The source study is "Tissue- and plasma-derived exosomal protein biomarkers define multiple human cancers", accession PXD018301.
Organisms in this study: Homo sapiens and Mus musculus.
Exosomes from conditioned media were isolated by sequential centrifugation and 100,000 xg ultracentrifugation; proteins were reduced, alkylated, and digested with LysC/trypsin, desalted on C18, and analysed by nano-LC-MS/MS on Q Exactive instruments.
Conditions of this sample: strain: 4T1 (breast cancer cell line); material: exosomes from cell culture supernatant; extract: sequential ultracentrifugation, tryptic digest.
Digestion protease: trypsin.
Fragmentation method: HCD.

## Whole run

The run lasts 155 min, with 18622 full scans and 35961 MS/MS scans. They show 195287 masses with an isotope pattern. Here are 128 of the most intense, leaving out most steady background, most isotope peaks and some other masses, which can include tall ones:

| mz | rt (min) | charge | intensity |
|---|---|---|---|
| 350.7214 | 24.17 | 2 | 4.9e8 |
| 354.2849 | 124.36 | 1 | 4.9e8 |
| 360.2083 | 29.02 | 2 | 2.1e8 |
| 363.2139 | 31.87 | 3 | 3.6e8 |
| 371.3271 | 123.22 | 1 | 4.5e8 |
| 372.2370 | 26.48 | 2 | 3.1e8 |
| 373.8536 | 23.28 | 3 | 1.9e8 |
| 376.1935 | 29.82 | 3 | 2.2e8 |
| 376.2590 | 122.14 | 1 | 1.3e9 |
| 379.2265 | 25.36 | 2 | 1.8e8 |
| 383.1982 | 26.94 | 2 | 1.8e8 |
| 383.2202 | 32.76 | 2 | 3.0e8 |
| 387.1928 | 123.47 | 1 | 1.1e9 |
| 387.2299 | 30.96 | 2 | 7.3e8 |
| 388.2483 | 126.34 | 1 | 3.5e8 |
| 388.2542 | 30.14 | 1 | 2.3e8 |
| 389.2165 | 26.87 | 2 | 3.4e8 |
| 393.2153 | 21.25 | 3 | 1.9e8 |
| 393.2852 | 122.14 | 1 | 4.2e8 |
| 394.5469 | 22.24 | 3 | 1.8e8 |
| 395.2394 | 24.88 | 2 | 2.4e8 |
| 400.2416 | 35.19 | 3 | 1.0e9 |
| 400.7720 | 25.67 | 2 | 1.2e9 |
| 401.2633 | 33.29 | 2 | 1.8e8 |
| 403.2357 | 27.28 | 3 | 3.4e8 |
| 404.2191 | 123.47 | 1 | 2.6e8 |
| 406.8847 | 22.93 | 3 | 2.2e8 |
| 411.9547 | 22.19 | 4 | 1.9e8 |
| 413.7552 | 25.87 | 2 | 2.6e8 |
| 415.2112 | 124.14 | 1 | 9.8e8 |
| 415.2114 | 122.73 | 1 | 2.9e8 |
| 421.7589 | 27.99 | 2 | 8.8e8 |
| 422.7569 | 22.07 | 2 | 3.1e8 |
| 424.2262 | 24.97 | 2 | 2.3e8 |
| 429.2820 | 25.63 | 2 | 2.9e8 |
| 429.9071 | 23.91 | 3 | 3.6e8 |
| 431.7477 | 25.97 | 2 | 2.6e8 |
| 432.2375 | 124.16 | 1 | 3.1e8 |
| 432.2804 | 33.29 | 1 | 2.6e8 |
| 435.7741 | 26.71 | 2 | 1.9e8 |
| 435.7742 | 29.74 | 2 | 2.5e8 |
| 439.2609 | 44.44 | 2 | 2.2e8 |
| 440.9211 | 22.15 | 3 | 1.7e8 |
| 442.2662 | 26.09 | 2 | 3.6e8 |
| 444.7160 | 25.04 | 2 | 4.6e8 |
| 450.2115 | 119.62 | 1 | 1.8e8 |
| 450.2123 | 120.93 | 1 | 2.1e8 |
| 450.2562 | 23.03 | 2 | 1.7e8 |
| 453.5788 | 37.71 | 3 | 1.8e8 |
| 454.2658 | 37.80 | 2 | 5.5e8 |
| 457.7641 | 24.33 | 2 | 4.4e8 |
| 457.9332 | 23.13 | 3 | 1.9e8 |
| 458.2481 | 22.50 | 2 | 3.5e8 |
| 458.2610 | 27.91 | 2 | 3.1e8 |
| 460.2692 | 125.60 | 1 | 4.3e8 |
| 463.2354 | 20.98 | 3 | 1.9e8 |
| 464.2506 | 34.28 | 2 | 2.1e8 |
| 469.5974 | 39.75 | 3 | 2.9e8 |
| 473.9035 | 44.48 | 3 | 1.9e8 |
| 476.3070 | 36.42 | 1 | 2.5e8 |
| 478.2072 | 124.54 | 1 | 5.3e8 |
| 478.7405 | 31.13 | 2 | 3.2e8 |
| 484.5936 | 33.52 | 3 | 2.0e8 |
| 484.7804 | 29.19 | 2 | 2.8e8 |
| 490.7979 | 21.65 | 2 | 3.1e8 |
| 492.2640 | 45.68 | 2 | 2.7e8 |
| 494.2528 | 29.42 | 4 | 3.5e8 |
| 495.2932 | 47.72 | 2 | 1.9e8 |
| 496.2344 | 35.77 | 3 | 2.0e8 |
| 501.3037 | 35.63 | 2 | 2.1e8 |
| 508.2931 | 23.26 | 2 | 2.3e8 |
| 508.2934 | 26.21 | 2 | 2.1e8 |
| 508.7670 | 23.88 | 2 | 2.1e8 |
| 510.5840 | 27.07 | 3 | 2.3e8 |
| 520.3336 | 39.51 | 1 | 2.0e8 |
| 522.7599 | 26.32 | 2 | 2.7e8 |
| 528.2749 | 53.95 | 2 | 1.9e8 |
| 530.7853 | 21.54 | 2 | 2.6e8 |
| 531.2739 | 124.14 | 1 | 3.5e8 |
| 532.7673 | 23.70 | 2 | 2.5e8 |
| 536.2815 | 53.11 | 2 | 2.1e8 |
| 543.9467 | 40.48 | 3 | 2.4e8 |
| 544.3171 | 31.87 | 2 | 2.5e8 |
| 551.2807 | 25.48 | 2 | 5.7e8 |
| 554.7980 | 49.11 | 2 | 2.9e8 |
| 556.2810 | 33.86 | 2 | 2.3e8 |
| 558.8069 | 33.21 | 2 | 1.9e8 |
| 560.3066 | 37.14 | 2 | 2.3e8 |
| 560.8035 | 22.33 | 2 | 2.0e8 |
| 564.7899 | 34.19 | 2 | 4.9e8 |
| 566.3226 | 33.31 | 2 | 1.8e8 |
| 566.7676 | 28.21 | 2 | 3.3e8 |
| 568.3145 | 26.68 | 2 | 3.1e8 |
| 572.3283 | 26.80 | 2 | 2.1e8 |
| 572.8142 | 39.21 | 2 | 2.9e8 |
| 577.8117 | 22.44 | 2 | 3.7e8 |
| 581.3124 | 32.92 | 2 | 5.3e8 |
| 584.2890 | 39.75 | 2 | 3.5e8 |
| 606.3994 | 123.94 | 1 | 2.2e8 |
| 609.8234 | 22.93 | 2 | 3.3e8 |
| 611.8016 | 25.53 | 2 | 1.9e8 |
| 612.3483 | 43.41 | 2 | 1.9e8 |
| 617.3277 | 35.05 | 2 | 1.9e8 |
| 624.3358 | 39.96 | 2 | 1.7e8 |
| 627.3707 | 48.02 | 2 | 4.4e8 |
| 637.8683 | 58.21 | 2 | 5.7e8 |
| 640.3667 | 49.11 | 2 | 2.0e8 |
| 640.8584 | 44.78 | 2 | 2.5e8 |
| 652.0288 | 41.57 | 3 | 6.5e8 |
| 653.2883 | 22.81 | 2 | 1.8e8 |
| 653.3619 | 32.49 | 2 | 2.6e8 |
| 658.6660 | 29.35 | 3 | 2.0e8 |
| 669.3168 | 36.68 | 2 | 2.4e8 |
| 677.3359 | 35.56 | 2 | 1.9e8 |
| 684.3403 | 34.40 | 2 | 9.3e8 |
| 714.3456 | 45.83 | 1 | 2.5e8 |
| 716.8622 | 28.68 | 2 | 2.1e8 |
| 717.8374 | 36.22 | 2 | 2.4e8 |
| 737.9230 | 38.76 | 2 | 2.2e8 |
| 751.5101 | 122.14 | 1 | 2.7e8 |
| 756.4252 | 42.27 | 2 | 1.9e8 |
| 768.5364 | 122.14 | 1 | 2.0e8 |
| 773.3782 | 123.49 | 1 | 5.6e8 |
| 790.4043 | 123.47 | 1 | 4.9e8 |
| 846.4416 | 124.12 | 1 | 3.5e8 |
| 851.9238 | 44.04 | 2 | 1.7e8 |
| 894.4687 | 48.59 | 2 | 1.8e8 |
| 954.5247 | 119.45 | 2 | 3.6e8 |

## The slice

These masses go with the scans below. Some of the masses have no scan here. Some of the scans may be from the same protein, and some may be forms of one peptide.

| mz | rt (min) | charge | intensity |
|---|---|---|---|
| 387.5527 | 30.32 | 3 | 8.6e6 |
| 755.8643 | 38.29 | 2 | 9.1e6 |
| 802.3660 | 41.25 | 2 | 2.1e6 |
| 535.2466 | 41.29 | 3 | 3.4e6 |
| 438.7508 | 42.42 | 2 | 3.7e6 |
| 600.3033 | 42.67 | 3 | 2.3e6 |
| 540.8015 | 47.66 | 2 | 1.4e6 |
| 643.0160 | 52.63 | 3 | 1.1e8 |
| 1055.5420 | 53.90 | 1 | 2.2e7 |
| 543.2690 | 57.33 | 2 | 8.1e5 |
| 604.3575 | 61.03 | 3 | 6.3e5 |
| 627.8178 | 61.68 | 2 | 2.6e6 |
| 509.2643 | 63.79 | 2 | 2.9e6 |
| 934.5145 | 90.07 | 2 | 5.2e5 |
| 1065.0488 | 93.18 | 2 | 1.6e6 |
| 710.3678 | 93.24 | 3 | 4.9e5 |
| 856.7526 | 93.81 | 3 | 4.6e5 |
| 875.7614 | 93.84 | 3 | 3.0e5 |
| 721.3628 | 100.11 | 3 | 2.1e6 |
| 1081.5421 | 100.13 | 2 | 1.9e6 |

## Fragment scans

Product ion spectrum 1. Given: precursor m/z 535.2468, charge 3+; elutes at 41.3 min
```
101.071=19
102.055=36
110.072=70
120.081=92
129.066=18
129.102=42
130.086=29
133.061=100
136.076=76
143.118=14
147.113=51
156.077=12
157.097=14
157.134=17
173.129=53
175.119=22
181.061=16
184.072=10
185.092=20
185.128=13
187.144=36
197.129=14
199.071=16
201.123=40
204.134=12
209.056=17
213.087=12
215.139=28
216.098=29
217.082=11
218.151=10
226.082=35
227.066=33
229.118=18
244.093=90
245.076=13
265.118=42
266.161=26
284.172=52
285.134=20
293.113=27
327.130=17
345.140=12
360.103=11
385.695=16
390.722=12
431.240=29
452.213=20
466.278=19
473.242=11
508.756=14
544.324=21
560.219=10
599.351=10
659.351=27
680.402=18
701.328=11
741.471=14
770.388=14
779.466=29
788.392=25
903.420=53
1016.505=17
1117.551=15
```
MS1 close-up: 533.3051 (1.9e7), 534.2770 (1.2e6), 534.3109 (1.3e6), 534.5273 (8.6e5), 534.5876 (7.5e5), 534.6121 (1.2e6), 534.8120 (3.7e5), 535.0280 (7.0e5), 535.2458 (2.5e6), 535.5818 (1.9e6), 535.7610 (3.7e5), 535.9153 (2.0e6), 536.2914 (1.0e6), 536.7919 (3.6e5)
Labelled peaks:
Imm-Q	101.07
Imm-E	102.06
Imm-H	110.07
Imm-F	120.08
y1-H2O	129.10
y1-NH3	130.09
y1	147.11
int TL-CO	187.14
int TL-H2O	197.13
int LD-CO	201.12
int TL	215.14
a2	216.10
int DE-CO	217.08
b2-H2O	226.08
b2-NH3	227.07
int LD	229.12
b2	244.09
int DE	245.08
y2-H2O	266.16
y2	284.17
int FH	285.13
int NET-H2O	327.13
int NET	345.14
int DED	360.10
y6-H2O++	385.70
y3	431.24
y7++	452.21
y8++	508.76
y4	544.32
y5	659.35
y6-H2O	770.39
y6	788.39
y7	903.42
y8	1016.51
y9	1117.55
Putative peptide: DQNETLDEDLFHK
How sure: 0.99
Protein: Fermitin family homolog 1 (Fermt1, P59113)

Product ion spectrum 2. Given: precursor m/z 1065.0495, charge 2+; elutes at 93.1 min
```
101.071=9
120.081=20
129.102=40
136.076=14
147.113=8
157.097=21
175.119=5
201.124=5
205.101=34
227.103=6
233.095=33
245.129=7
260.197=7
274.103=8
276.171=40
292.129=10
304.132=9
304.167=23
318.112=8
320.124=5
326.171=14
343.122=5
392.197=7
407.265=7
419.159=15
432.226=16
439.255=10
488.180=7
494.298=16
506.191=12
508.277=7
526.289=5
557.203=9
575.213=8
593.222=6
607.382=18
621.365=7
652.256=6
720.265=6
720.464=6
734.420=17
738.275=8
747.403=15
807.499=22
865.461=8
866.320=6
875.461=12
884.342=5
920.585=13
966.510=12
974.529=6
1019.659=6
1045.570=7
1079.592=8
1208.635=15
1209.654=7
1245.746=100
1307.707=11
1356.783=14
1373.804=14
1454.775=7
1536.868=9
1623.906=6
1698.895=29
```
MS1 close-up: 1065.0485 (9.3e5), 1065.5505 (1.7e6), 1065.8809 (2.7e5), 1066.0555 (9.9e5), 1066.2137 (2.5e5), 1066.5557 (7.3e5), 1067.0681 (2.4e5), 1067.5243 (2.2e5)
Labelled peaks:
Imm-Q	101.07
Imm-F	120.08
y1-H2O	129.10
Imm-Y	136.08
y1	147.11
int IS	201.12
a2	205.10
int PE	227.10
b2	233.10
y2	260.20
int ADS	274.10
int YQ	292.13
b3	304.13
int MAD	318.11
int PEV	326.17
y3	407.27
b4	419.16
int PEVI	439.26
b5-H2O	488.18
y4	494.30
b5	506.19
int PEVIS	526.29
b6-H2O	575.21
b6	593.22
y5	607.38
y6	720.46
b7-H2O	738.28
y7	807.50
b8	884.34
y8	920.59
y9	1019.66
y11	1245.75
y12-NH3	1356.78
y12	1373.80
y13	1536.87
y14	1623.91
Putative peptide: TMADSSYQPEVISILSFLK
How sure: 0.99
Protein: Fermitin family homolog 1 (Fermt1, P59113)

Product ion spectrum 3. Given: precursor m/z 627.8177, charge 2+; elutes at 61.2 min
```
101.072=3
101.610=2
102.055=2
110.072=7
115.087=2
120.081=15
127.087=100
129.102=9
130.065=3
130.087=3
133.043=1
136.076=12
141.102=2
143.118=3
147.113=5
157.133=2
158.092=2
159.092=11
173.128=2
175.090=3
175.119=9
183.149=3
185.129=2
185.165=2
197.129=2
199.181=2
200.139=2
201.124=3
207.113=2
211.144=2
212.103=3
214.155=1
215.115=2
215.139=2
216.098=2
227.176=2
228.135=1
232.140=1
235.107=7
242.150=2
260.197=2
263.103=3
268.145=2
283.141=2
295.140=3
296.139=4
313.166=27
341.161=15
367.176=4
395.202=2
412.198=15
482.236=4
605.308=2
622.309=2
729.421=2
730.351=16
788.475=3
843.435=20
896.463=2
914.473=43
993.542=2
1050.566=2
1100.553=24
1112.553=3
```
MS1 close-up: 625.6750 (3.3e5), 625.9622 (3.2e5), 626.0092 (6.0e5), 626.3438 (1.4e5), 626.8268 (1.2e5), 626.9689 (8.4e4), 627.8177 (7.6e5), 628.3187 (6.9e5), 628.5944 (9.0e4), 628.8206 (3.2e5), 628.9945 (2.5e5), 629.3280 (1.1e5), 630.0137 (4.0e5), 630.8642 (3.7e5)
Labelled peaks: no assignments
Putative peptide: unassigned

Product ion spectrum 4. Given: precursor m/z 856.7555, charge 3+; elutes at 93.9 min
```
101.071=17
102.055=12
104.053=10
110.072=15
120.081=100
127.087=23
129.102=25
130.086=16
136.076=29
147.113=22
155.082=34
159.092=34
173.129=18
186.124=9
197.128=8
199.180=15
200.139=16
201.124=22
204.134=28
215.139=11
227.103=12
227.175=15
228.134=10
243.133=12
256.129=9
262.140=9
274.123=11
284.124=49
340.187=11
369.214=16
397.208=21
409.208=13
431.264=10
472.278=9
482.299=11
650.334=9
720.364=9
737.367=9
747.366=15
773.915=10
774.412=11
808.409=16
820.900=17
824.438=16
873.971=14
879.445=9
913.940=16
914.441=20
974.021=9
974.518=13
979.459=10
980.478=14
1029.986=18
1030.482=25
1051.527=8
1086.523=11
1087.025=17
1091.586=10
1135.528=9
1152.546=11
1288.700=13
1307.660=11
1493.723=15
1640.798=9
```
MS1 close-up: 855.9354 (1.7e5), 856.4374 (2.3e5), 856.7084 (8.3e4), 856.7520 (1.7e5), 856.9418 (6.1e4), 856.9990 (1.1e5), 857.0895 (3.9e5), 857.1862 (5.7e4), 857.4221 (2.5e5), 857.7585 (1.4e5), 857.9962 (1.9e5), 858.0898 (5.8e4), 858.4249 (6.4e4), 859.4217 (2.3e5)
Labelled peaks:
Imm-E	102.06
Imm-M	104.05
Imm-F	120.08
a2	127.09
y1-H2O	129.10
y1-NH3	130.09
y1	147.11
b2	155.08
Imm-W	159.09
int LT-H2O	197.13
int LL-CO	199.18
int LT	215.14
int PE	227.10
int LL	227.18
int EL	243.13
a3	256.13
y2	262.14
b3	284.12
int PEL	340.19
a4	369.21
b4	397.21
y3	409.21
y13++	747.37
y14++	820.90
y15++	913.94
y15++ iso1	914.44
y16++	979.46
y17++	1029.99
y17++ iso1	1030.48
y18++	1086.52
y18++ iso1	1087.03
y9	1091.59
y11	1307.66
y13	1493.72
y14	1640.80
Putative peptide: GPELLTMWFGESEANVREIFDK
How sure: 0.99
Protein: Transitional endoplasmic reticulum ATPase (Vcp, Q01853)

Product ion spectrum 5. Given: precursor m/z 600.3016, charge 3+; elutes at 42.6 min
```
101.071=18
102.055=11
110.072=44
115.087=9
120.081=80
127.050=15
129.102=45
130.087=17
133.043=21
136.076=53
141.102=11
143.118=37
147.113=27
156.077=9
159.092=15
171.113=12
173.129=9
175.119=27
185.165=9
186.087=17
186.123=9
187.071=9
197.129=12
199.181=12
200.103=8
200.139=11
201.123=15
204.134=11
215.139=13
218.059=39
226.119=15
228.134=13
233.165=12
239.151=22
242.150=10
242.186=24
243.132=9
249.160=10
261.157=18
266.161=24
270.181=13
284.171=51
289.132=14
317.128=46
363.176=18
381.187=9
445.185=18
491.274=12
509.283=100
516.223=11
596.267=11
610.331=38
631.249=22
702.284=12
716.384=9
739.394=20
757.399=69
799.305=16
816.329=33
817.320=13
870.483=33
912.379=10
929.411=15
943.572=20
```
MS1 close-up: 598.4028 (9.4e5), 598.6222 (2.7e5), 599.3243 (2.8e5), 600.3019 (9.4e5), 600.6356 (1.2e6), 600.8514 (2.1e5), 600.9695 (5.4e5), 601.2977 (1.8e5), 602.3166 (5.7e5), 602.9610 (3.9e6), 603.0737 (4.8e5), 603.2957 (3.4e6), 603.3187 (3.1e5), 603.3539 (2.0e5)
Labelled peaks:
Imm-Q	101.07
Imm-H	110.07
Imm-F	120.08
y1-H2O	129.10
y1-NH3	130.09
a1	133.04
y1	147.11
int AN	186.09
int AD	187.07
int QA	200.10
int VQ-CO	200.14
b2	218.06
int PQ	226.12
int VQ	228.13
int LF-CO	233.17
int LF	261.16
y2-H2O	266.16
y2	284.17
a3	289.13
b3	317.13
int PQH	363.18
b4	445.19
y4-H2O	491.27
y4	509.28
b5	516.22
y5	610.33
b6	631.25
b7	702.28
y6-H2O	739.39
y6	757.40
b8-NH3	799.31
b8	816.33
y7	870.48
b9-NH3	912.38
b9	929.41
Putative peptide: C(+57.02)GVQADANLLFTPQHK
How sure: 0.99
Protein: Fermitin family homolog 1 (Fermt1, P59113)

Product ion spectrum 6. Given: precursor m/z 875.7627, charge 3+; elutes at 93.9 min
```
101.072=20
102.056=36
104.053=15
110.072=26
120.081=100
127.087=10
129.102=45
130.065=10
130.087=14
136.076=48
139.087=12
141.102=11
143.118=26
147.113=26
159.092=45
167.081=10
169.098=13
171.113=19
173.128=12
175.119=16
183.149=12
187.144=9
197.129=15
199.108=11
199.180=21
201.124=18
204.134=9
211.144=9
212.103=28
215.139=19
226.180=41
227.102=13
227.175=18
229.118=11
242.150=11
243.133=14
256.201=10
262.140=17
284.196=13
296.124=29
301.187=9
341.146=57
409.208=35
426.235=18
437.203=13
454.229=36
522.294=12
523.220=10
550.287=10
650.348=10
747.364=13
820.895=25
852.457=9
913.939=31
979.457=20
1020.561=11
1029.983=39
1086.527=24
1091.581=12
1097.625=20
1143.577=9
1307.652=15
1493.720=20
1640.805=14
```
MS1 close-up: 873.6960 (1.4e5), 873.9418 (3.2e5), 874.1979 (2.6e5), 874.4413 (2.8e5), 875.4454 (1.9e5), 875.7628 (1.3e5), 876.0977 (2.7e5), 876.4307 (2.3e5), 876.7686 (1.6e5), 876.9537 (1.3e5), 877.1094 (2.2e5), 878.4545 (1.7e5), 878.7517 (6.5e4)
Relative to scan 4, the neutral mass is about 57.02 Da heavier. Recurring here: scan 4's y13, y13++, y14, y14++, y15++, y16++, y17++ and y18++. Shifted by that mass: that scan's b2 to 212.10, b3 to 341.15, b4 to 454.23.
Labelled peaks:
Imm-E	102.06
Imm-M	104.05
Imm-F	120.08
y1-H2O	129.10
y1-NH3	130.09
y1	147.11
Imm-W	159.09
int LT-CO	187.14
int LT-H2O	197.13
int PE-CO	199.11
int LL-CO	199.18
b2	212.10
int LT	215.14
int PE	227.10
int LL	227.18
int EL	243.13
y2	262.14
b3	341.15
y3	409.21
a4	426.24
b4	454.23
y4	522.29
b6-H2O	650.35
y13++	747.36
y14++	820.90
y15++	913.94
y16++	979.46
y17++	1029.98
y18++	1086.53
y9	1091.58
y11	1307.65
y13	1493.72
y14	1640.81
Putative peptide: (+57.02)-GPELLTMWFGESEANVREIFDK
How sure: 0.65
Also possible: something else (prob. 0.35)
Protein: Transitional endoplasmic reticulum ATPase (Vcp, Q01853), if the peptide is right

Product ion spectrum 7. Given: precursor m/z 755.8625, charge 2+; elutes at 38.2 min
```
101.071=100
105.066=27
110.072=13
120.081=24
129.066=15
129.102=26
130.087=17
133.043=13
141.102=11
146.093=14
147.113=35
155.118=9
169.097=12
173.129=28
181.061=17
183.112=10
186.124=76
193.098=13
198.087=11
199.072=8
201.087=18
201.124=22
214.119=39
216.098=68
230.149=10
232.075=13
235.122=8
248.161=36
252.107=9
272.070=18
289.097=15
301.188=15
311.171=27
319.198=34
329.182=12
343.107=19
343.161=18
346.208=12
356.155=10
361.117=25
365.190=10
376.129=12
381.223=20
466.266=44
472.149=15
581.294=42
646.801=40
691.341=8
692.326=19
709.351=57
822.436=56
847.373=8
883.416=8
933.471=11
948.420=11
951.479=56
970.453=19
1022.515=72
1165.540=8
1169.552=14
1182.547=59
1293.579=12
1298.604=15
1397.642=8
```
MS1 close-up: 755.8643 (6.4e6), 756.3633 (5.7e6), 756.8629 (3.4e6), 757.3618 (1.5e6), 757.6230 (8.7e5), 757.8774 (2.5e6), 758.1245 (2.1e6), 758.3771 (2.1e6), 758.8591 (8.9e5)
Labelled peaks:
Imm-Q	101.07
Imm-F	120.08
y1-H2O	129.10
y1-NH3	130.09
Imm-C(cam)	133.04
y1	147.11
a2	173.13
b2-H2O	183.11
int SQ-H2O	198.09
int AE	201.09
b2	201.12
int SQ	216.10
y2-H2O	230.15
int C(+57.02)A	232.08
y2	248.16
int QC(+57.02)	289.10
a3	301.19
b3-H2O	311.17
y3	319.20
b3	329.18
int C(+57.02)AE-H2O	343.11
int C(+57.02)AE	361.12
int SQC(+57.02)	376.13
y4	466.27
y5	581.29
y11-H2O++	646.80
y6-H2O	691.34
y6-NH3	692.33
y6	709.35
y7	822.44
y8-H2O	933.47
y8	951.48
y9	1022.52
y10	1182.55
y11-NH3	1293.58
y12	1397.64
Putative peptide: LSQC(+57.02)AEIQDFATK
How sure: 0.99
Protein: Fermitin family homolog 1 (Fermt1, P59113)

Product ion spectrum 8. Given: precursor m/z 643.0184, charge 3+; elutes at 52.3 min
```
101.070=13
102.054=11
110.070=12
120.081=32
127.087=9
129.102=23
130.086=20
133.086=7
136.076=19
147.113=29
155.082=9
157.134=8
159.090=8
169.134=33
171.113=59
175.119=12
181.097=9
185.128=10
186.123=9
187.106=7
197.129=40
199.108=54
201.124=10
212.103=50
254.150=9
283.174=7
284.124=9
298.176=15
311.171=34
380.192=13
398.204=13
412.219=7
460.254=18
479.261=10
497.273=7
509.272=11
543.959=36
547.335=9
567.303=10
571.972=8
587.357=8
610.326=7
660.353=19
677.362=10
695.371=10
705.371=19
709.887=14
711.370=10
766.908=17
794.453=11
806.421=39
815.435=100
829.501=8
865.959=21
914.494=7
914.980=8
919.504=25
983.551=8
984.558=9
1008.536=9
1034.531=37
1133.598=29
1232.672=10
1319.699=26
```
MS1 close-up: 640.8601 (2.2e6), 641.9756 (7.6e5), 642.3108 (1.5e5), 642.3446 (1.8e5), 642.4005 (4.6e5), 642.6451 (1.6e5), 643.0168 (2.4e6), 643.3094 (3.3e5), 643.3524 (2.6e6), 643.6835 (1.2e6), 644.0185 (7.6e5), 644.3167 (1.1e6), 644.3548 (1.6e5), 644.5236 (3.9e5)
Labelled peaks: no assignments
Putative peptide: not identified

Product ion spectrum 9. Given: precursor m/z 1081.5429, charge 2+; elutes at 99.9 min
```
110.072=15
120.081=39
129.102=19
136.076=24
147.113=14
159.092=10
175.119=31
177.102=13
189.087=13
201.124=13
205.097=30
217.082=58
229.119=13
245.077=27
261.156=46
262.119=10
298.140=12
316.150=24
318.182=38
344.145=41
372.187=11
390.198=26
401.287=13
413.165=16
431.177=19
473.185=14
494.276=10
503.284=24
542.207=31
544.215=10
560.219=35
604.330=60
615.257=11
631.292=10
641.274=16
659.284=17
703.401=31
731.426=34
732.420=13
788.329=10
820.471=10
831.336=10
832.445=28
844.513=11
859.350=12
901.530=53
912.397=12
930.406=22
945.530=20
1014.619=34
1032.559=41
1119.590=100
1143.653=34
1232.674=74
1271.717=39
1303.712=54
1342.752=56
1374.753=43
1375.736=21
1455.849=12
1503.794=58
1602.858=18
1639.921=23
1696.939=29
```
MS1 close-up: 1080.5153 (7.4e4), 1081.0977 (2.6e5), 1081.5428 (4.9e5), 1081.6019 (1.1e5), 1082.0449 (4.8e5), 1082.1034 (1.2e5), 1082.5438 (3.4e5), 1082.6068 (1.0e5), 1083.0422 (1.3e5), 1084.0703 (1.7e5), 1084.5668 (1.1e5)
Labelled peaks:
y1-H2O	129.10
y1	147.11
a2	189.09
int LS	201.12
b2	217.08
int EV	229.12
int DE	245.08
y3	261.16
b3-H2O	298.14
b3	316.15
int EVD	344.15
y4-H2O	372.19
y4	390.20
b4-H2O	413.17
b4	431.18
int EVDE	473.19
y5	503.28
b5-H2O	542.21
b5	560.22
y6	604.33
a6	631.29
b6-H2O	641.27
b6	659.28
y7	703.40
b7	788.33
y8	832.45
b9-H2O	912.40
b9	930.41
y9	945.53
y10	1032.56
y11	1119.59
y12	1232.67
y13	1303.71
y14	1374.75
y15	1503.79
y16	1602.86
Putative peptide: SEVDEVEAALSSLEVTLEGGK
How sure: 0.99
Protein: Fermitin family homolog 1 (Fermt1, P59113)

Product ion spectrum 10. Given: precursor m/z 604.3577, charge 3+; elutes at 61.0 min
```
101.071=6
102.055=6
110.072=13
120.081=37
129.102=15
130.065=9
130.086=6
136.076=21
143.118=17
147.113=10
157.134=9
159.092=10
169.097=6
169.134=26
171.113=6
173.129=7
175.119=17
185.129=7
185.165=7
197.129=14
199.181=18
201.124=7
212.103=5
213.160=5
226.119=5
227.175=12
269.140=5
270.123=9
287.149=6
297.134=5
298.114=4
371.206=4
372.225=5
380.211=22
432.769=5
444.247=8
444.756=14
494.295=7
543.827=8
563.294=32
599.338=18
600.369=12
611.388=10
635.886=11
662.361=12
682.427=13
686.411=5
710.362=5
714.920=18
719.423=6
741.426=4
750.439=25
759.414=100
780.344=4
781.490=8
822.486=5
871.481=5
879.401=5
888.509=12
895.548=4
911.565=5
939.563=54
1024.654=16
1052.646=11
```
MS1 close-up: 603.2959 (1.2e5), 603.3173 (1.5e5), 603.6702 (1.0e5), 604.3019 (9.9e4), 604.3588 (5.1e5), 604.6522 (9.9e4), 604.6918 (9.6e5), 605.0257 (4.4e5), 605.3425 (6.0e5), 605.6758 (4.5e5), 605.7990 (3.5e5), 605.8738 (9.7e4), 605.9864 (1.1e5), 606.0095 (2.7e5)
Labelled peaks:
int AV-CO	143.12
Imm-W	159.09
int PV-CO	169.13
int AV	171.11
int VT-CO	173.13
y1	175.12
int PV	197.13
a2	199.18
int VT	201.12
b2	227.18
y6-H2O++	371.21
y6++	380.21
b8-H2O++	432.77
y4	563.29
b5	611.39
y5	662.36
b6	682.43
y6	759.41
b7	781.49
a9	911.57
b9	939.56
a10	1024.65
b10	1052.65
Putative peptide: LIRIDAVTGIPVTTWR
How sure: 0.99
Protein: Fermitin family homolog 1 (Fermt1, P59113)

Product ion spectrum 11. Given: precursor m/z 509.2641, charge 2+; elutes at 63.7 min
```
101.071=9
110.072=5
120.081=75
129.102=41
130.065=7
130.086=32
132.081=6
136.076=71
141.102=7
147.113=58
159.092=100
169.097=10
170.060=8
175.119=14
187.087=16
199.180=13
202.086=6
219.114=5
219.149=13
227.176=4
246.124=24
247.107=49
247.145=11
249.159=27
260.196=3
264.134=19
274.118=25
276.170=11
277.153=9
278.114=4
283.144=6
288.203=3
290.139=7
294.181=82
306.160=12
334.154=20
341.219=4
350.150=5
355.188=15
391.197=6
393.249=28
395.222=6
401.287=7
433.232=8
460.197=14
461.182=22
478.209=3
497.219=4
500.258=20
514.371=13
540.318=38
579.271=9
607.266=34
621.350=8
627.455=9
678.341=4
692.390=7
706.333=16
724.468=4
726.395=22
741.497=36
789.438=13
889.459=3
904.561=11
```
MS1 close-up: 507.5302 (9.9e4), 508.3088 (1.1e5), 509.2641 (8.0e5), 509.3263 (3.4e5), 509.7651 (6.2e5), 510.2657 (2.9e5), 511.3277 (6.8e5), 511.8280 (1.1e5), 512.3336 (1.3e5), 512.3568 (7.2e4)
Labelled peaks:
a1	101.07
Imm-F	120.08
y1-H2O	129.10
y1-NH3	130.09
Imm-Y	136.08
y1	147.11
Imm-W	159.09
int FV-CO	219.15
int FV	247.15
a2	264.13
b2-H2O	274.12
y2-H2O	276.17
y2-NH3	277.15
y2	294.18
int WF-CO	306.16
int WF	334.15
int YW	350.15
y5-NH3++	355.19
y3	393.25
b3-H2O	460.20
b3-NH3	461.18
b3	478.21
int YWF	497.22
p-H2O++	500.26
y4	540.32
b4-H2O	607.27
b5-H2O	706.33
y5	726.40
y6	889.46
Putative peptide: QYWFVFK
How sure: 0.99
Protein: Fermitin family homolog 1 (Fermt1, P59113)

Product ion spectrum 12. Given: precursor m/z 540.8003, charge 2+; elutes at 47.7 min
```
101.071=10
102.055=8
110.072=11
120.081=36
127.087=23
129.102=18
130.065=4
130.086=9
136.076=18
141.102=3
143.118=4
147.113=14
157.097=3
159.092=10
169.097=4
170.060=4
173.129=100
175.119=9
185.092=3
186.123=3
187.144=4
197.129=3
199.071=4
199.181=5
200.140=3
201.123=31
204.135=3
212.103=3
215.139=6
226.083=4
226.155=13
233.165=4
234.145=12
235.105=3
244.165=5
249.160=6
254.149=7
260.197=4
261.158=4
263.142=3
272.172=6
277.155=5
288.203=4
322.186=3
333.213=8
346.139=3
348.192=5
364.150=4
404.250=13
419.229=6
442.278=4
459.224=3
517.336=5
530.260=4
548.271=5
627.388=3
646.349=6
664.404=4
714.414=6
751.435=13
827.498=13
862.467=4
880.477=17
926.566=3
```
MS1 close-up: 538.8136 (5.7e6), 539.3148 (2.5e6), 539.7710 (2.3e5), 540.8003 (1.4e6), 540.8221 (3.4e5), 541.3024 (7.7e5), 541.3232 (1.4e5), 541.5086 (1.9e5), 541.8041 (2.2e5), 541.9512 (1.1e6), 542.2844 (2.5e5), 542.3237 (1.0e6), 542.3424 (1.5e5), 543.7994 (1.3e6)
Labelled peaks:
Imm-E	102.06
Imm-F	120.08
y1-H2O	129.10
y1-NH3	130.09
y1	147.11
a2	173.13
b2	201.12
int FI-CO	233.17
y2	234.15
int SF	235.11
int FI	261.16
y3	333.21
int ESF-H2O	346.14
int SFI	348.19
int ESF	364.15
y4	404.25
int SFIA	419.23
y5	517.34
y6	664.40
y7	751.44
y8-H2O	862.47
y8	880.48
Putative peptide: SLESFIAVSK
How sure: 0.99
Protein: T-cell immunoreceptor with Ig and ITIM domains (Tigit, P86176)

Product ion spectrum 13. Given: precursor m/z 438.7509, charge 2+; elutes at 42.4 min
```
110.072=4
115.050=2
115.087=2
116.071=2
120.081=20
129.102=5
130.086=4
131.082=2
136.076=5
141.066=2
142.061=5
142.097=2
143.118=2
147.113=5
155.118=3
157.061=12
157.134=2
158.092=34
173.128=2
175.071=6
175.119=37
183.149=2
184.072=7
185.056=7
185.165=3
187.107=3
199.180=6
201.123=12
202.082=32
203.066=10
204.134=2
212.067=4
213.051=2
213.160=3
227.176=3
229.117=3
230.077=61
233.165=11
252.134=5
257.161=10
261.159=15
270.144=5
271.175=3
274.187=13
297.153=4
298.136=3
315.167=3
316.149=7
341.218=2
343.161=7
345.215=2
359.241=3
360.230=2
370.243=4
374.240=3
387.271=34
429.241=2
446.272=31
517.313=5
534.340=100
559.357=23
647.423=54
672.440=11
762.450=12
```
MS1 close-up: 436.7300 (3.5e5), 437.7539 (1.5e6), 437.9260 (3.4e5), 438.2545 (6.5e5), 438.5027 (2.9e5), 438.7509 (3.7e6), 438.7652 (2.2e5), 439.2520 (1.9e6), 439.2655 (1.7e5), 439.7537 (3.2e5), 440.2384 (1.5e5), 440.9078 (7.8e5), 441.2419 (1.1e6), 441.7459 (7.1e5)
Labelled peaks:
b1	115.05
Imm-F	120.08
y1-NH3	158.09
y1	175.12
int LV-CO	185.17
int DI-CO	201.12
a2	202.08
b2-H2O	212.07
int LV	213.16
int DI	229.12
b2	230.08
int IF-CO	233.17
y2-NH3	257.16
int IF	261.16
y2	274.19
a3	315.17
b3	343.16
int FLV	360.23
y3-NH3	370.24
int IFL	374.24
y3	387.27
y4-NH3	517.31
y4	534.34
y5	647.42
y6	762.45
Putative peptide: (+57.02)-GDIFLVR
How sure: 0.85
Also possible: something else (prob. 0.15)
Protein: Transitional endoplasmic reticulum ATPase (Vcp, Q01853)

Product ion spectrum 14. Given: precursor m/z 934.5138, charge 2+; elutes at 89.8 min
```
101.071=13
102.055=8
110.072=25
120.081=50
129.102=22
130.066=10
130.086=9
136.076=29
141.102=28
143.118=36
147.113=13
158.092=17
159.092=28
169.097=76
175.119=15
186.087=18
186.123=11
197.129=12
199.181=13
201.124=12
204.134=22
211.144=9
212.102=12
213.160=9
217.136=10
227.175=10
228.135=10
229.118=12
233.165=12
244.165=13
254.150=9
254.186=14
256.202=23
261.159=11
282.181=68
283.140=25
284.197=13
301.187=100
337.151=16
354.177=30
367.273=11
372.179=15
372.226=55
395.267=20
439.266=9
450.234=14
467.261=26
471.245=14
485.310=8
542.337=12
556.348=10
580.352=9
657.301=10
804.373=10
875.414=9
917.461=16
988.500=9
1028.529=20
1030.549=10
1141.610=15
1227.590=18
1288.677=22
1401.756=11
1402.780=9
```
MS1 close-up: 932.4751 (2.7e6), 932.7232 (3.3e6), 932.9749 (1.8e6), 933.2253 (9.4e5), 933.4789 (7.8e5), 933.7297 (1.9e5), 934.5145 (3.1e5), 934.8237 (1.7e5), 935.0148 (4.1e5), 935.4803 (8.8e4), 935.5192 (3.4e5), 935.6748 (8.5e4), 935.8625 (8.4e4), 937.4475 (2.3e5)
Labelled peaks: no assignments
Putative peptide: not identified

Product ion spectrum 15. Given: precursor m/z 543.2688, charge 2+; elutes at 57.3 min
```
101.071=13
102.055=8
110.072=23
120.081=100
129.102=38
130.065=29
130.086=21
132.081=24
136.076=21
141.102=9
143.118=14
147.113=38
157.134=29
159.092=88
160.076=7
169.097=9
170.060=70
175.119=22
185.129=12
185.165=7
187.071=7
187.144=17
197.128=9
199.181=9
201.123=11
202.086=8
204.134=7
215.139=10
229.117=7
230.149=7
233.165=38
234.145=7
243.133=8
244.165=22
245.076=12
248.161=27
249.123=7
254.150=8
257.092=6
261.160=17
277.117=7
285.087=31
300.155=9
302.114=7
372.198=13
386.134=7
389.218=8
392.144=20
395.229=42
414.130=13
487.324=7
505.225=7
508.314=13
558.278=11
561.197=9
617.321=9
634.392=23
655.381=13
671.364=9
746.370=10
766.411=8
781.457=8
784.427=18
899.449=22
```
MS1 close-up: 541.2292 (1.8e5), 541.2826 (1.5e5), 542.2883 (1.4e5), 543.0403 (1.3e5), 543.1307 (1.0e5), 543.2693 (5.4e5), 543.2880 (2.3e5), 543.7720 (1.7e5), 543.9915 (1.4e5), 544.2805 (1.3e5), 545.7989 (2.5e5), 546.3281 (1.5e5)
Labelled peaks:
Imm-E	102.06
Imm-F	120.08
y1-H2O	129.10
y1-NH3	130.09
y1	147.11
Imm-W	159.09
y2-H2O	230.15
y2	248.16
b2	302.11
int DEF	392.14
y3	395.23
y4	508.31
y5	655.38
y6-H2O	766.41
y6	784.43
y7	899.45
Putative peptide: WDEFIFTK
How sure: 0.99
Protein: Tetraspanin-14 (Tspan14, Q8QZY6)

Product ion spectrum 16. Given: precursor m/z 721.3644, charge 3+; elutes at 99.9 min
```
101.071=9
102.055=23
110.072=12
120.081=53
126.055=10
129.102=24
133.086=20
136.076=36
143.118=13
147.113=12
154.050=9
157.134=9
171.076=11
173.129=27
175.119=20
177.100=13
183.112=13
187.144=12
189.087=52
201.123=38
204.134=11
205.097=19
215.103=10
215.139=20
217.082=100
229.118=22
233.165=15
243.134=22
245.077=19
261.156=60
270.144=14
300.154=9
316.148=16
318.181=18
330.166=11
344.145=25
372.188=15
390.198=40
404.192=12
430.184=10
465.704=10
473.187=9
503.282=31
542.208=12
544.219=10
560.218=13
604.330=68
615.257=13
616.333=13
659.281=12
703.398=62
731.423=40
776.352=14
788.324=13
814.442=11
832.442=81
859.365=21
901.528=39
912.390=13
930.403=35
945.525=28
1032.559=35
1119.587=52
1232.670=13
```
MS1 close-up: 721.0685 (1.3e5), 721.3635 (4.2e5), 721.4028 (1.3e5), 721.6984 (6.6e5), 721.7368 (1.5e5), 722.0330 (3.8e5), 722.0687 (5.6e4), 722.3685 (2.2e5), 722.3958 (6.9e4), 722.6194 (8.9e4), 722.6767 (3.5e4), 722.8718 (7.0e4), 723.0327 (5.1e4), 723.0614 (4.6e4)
Same neutral mass as scan 9, at another charge and at about the same time. Shared peaks include scan 9's y5, y6, y7, y8, y9, y10, y11 and y12.
Labelled peaks:
Imm-E	102.06
y1-H2O	129.10
y1	147.11
int LS-CO	173.13
int LS-H2O	183.11
int TL-CO	187.14
a2	189.09
int LS	201.12
y2	204.13
int VD	215.10
int TL	215.14
b2	217.08
int EV	229.12
int LE	243.13
int DE	245.08
y3	261.16
int VEA	300.15
b3	316.15
int SLE	330.17
int EVD	344.15
y4-H2O	372.19
y4	390.20
int EVDE	473.19
y5	503.28
b5-H2O	542.21
b5	560.22
y6	604.33
b6	659.28
y7	703.40
b7	788.32
y8	832.44
b8	859.37
b9-H2O	912.39
b9	930.40
y9	945.53
y10	1032.56
y11	1119.59
y12	1232.67
Putative peptide: SEVDEVEAALSSLEVTLEGGK
How sure: 0.99
Protein: Fermitin family homolog 1 (Fermt1, P59113)

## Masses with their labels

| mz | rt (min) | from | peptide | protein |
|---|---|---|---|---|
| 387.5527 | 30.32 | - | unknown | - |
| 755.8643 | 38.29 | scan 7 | LSQC(+57.02)AEIQDFATK | Fermt1 |
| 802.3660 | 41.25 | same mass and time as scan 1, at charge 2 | DQNETLDEDLFHK | Fermt1 |
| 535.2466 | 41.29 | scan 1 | DQNETLDEDLFHK | Fermt1 |
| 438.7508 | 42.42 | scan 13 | (+57.02)-GDIFLVR | Vcp |
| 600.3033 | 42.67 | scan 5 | C(+57.02)GVQADANLLFTPQHK | Fermt1 |
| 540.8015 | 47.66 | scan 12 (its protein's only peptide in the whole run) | SLESFIAVSK | Tigit (rests on one peptide) |
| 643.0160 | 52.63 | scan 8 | unknown | - |
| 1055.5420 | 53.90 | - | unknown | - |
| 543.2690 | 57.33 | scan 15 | WDEFIFTK | Tspan14 |
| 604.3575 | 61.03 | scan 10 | LIRIDAVTGIPVTTWR | Fermt1 |
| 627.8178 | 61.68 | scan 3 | unknown | - |
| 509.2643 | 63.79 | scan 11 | QYWFVFK | Fermt1 |
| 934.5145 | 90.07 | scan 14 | unknown | - |
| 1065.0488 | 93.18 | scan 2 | TMADSSYQPEVISILSFLK | Fermt1 |
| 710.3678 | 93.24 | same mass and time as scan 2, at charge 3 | TMADSSYQPEVISILSFLK | Fermt1 |
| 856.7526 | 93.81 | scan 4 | GPELLTMWFGESEANVREIFDK | Vcp |
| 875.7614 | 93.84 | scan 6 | (+57.02)-GPELLTMWFGESEANVREIFDK (uncertain) | Vcp, if the peptide is right |
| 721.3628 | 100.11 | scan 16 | SEVDEVEAALSSLEVTLEGGK | Fermt1 |
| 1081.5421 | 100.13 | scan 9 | SEVDEVEAALSSLEVTLEGGK | Fermt1 |

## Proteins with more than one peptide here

- Scans 1, 2, 5, 7, 9, 10, 11 and 16: 7 peptides of Fermitin family homolog 1 (Fermt1, P59113). These scans cover residues 80-95, 325-358, 391-397, 476-494, 590-605 and 659-671 of its 677 residues.
- Scans 4 and 13: 2 peptides of Transitional endoplasmic reticulum ATPase (Vcp, Q01853). These scans cover residues 149-155 and 544-565 of its 806 residues. Scan 6 may belong here too.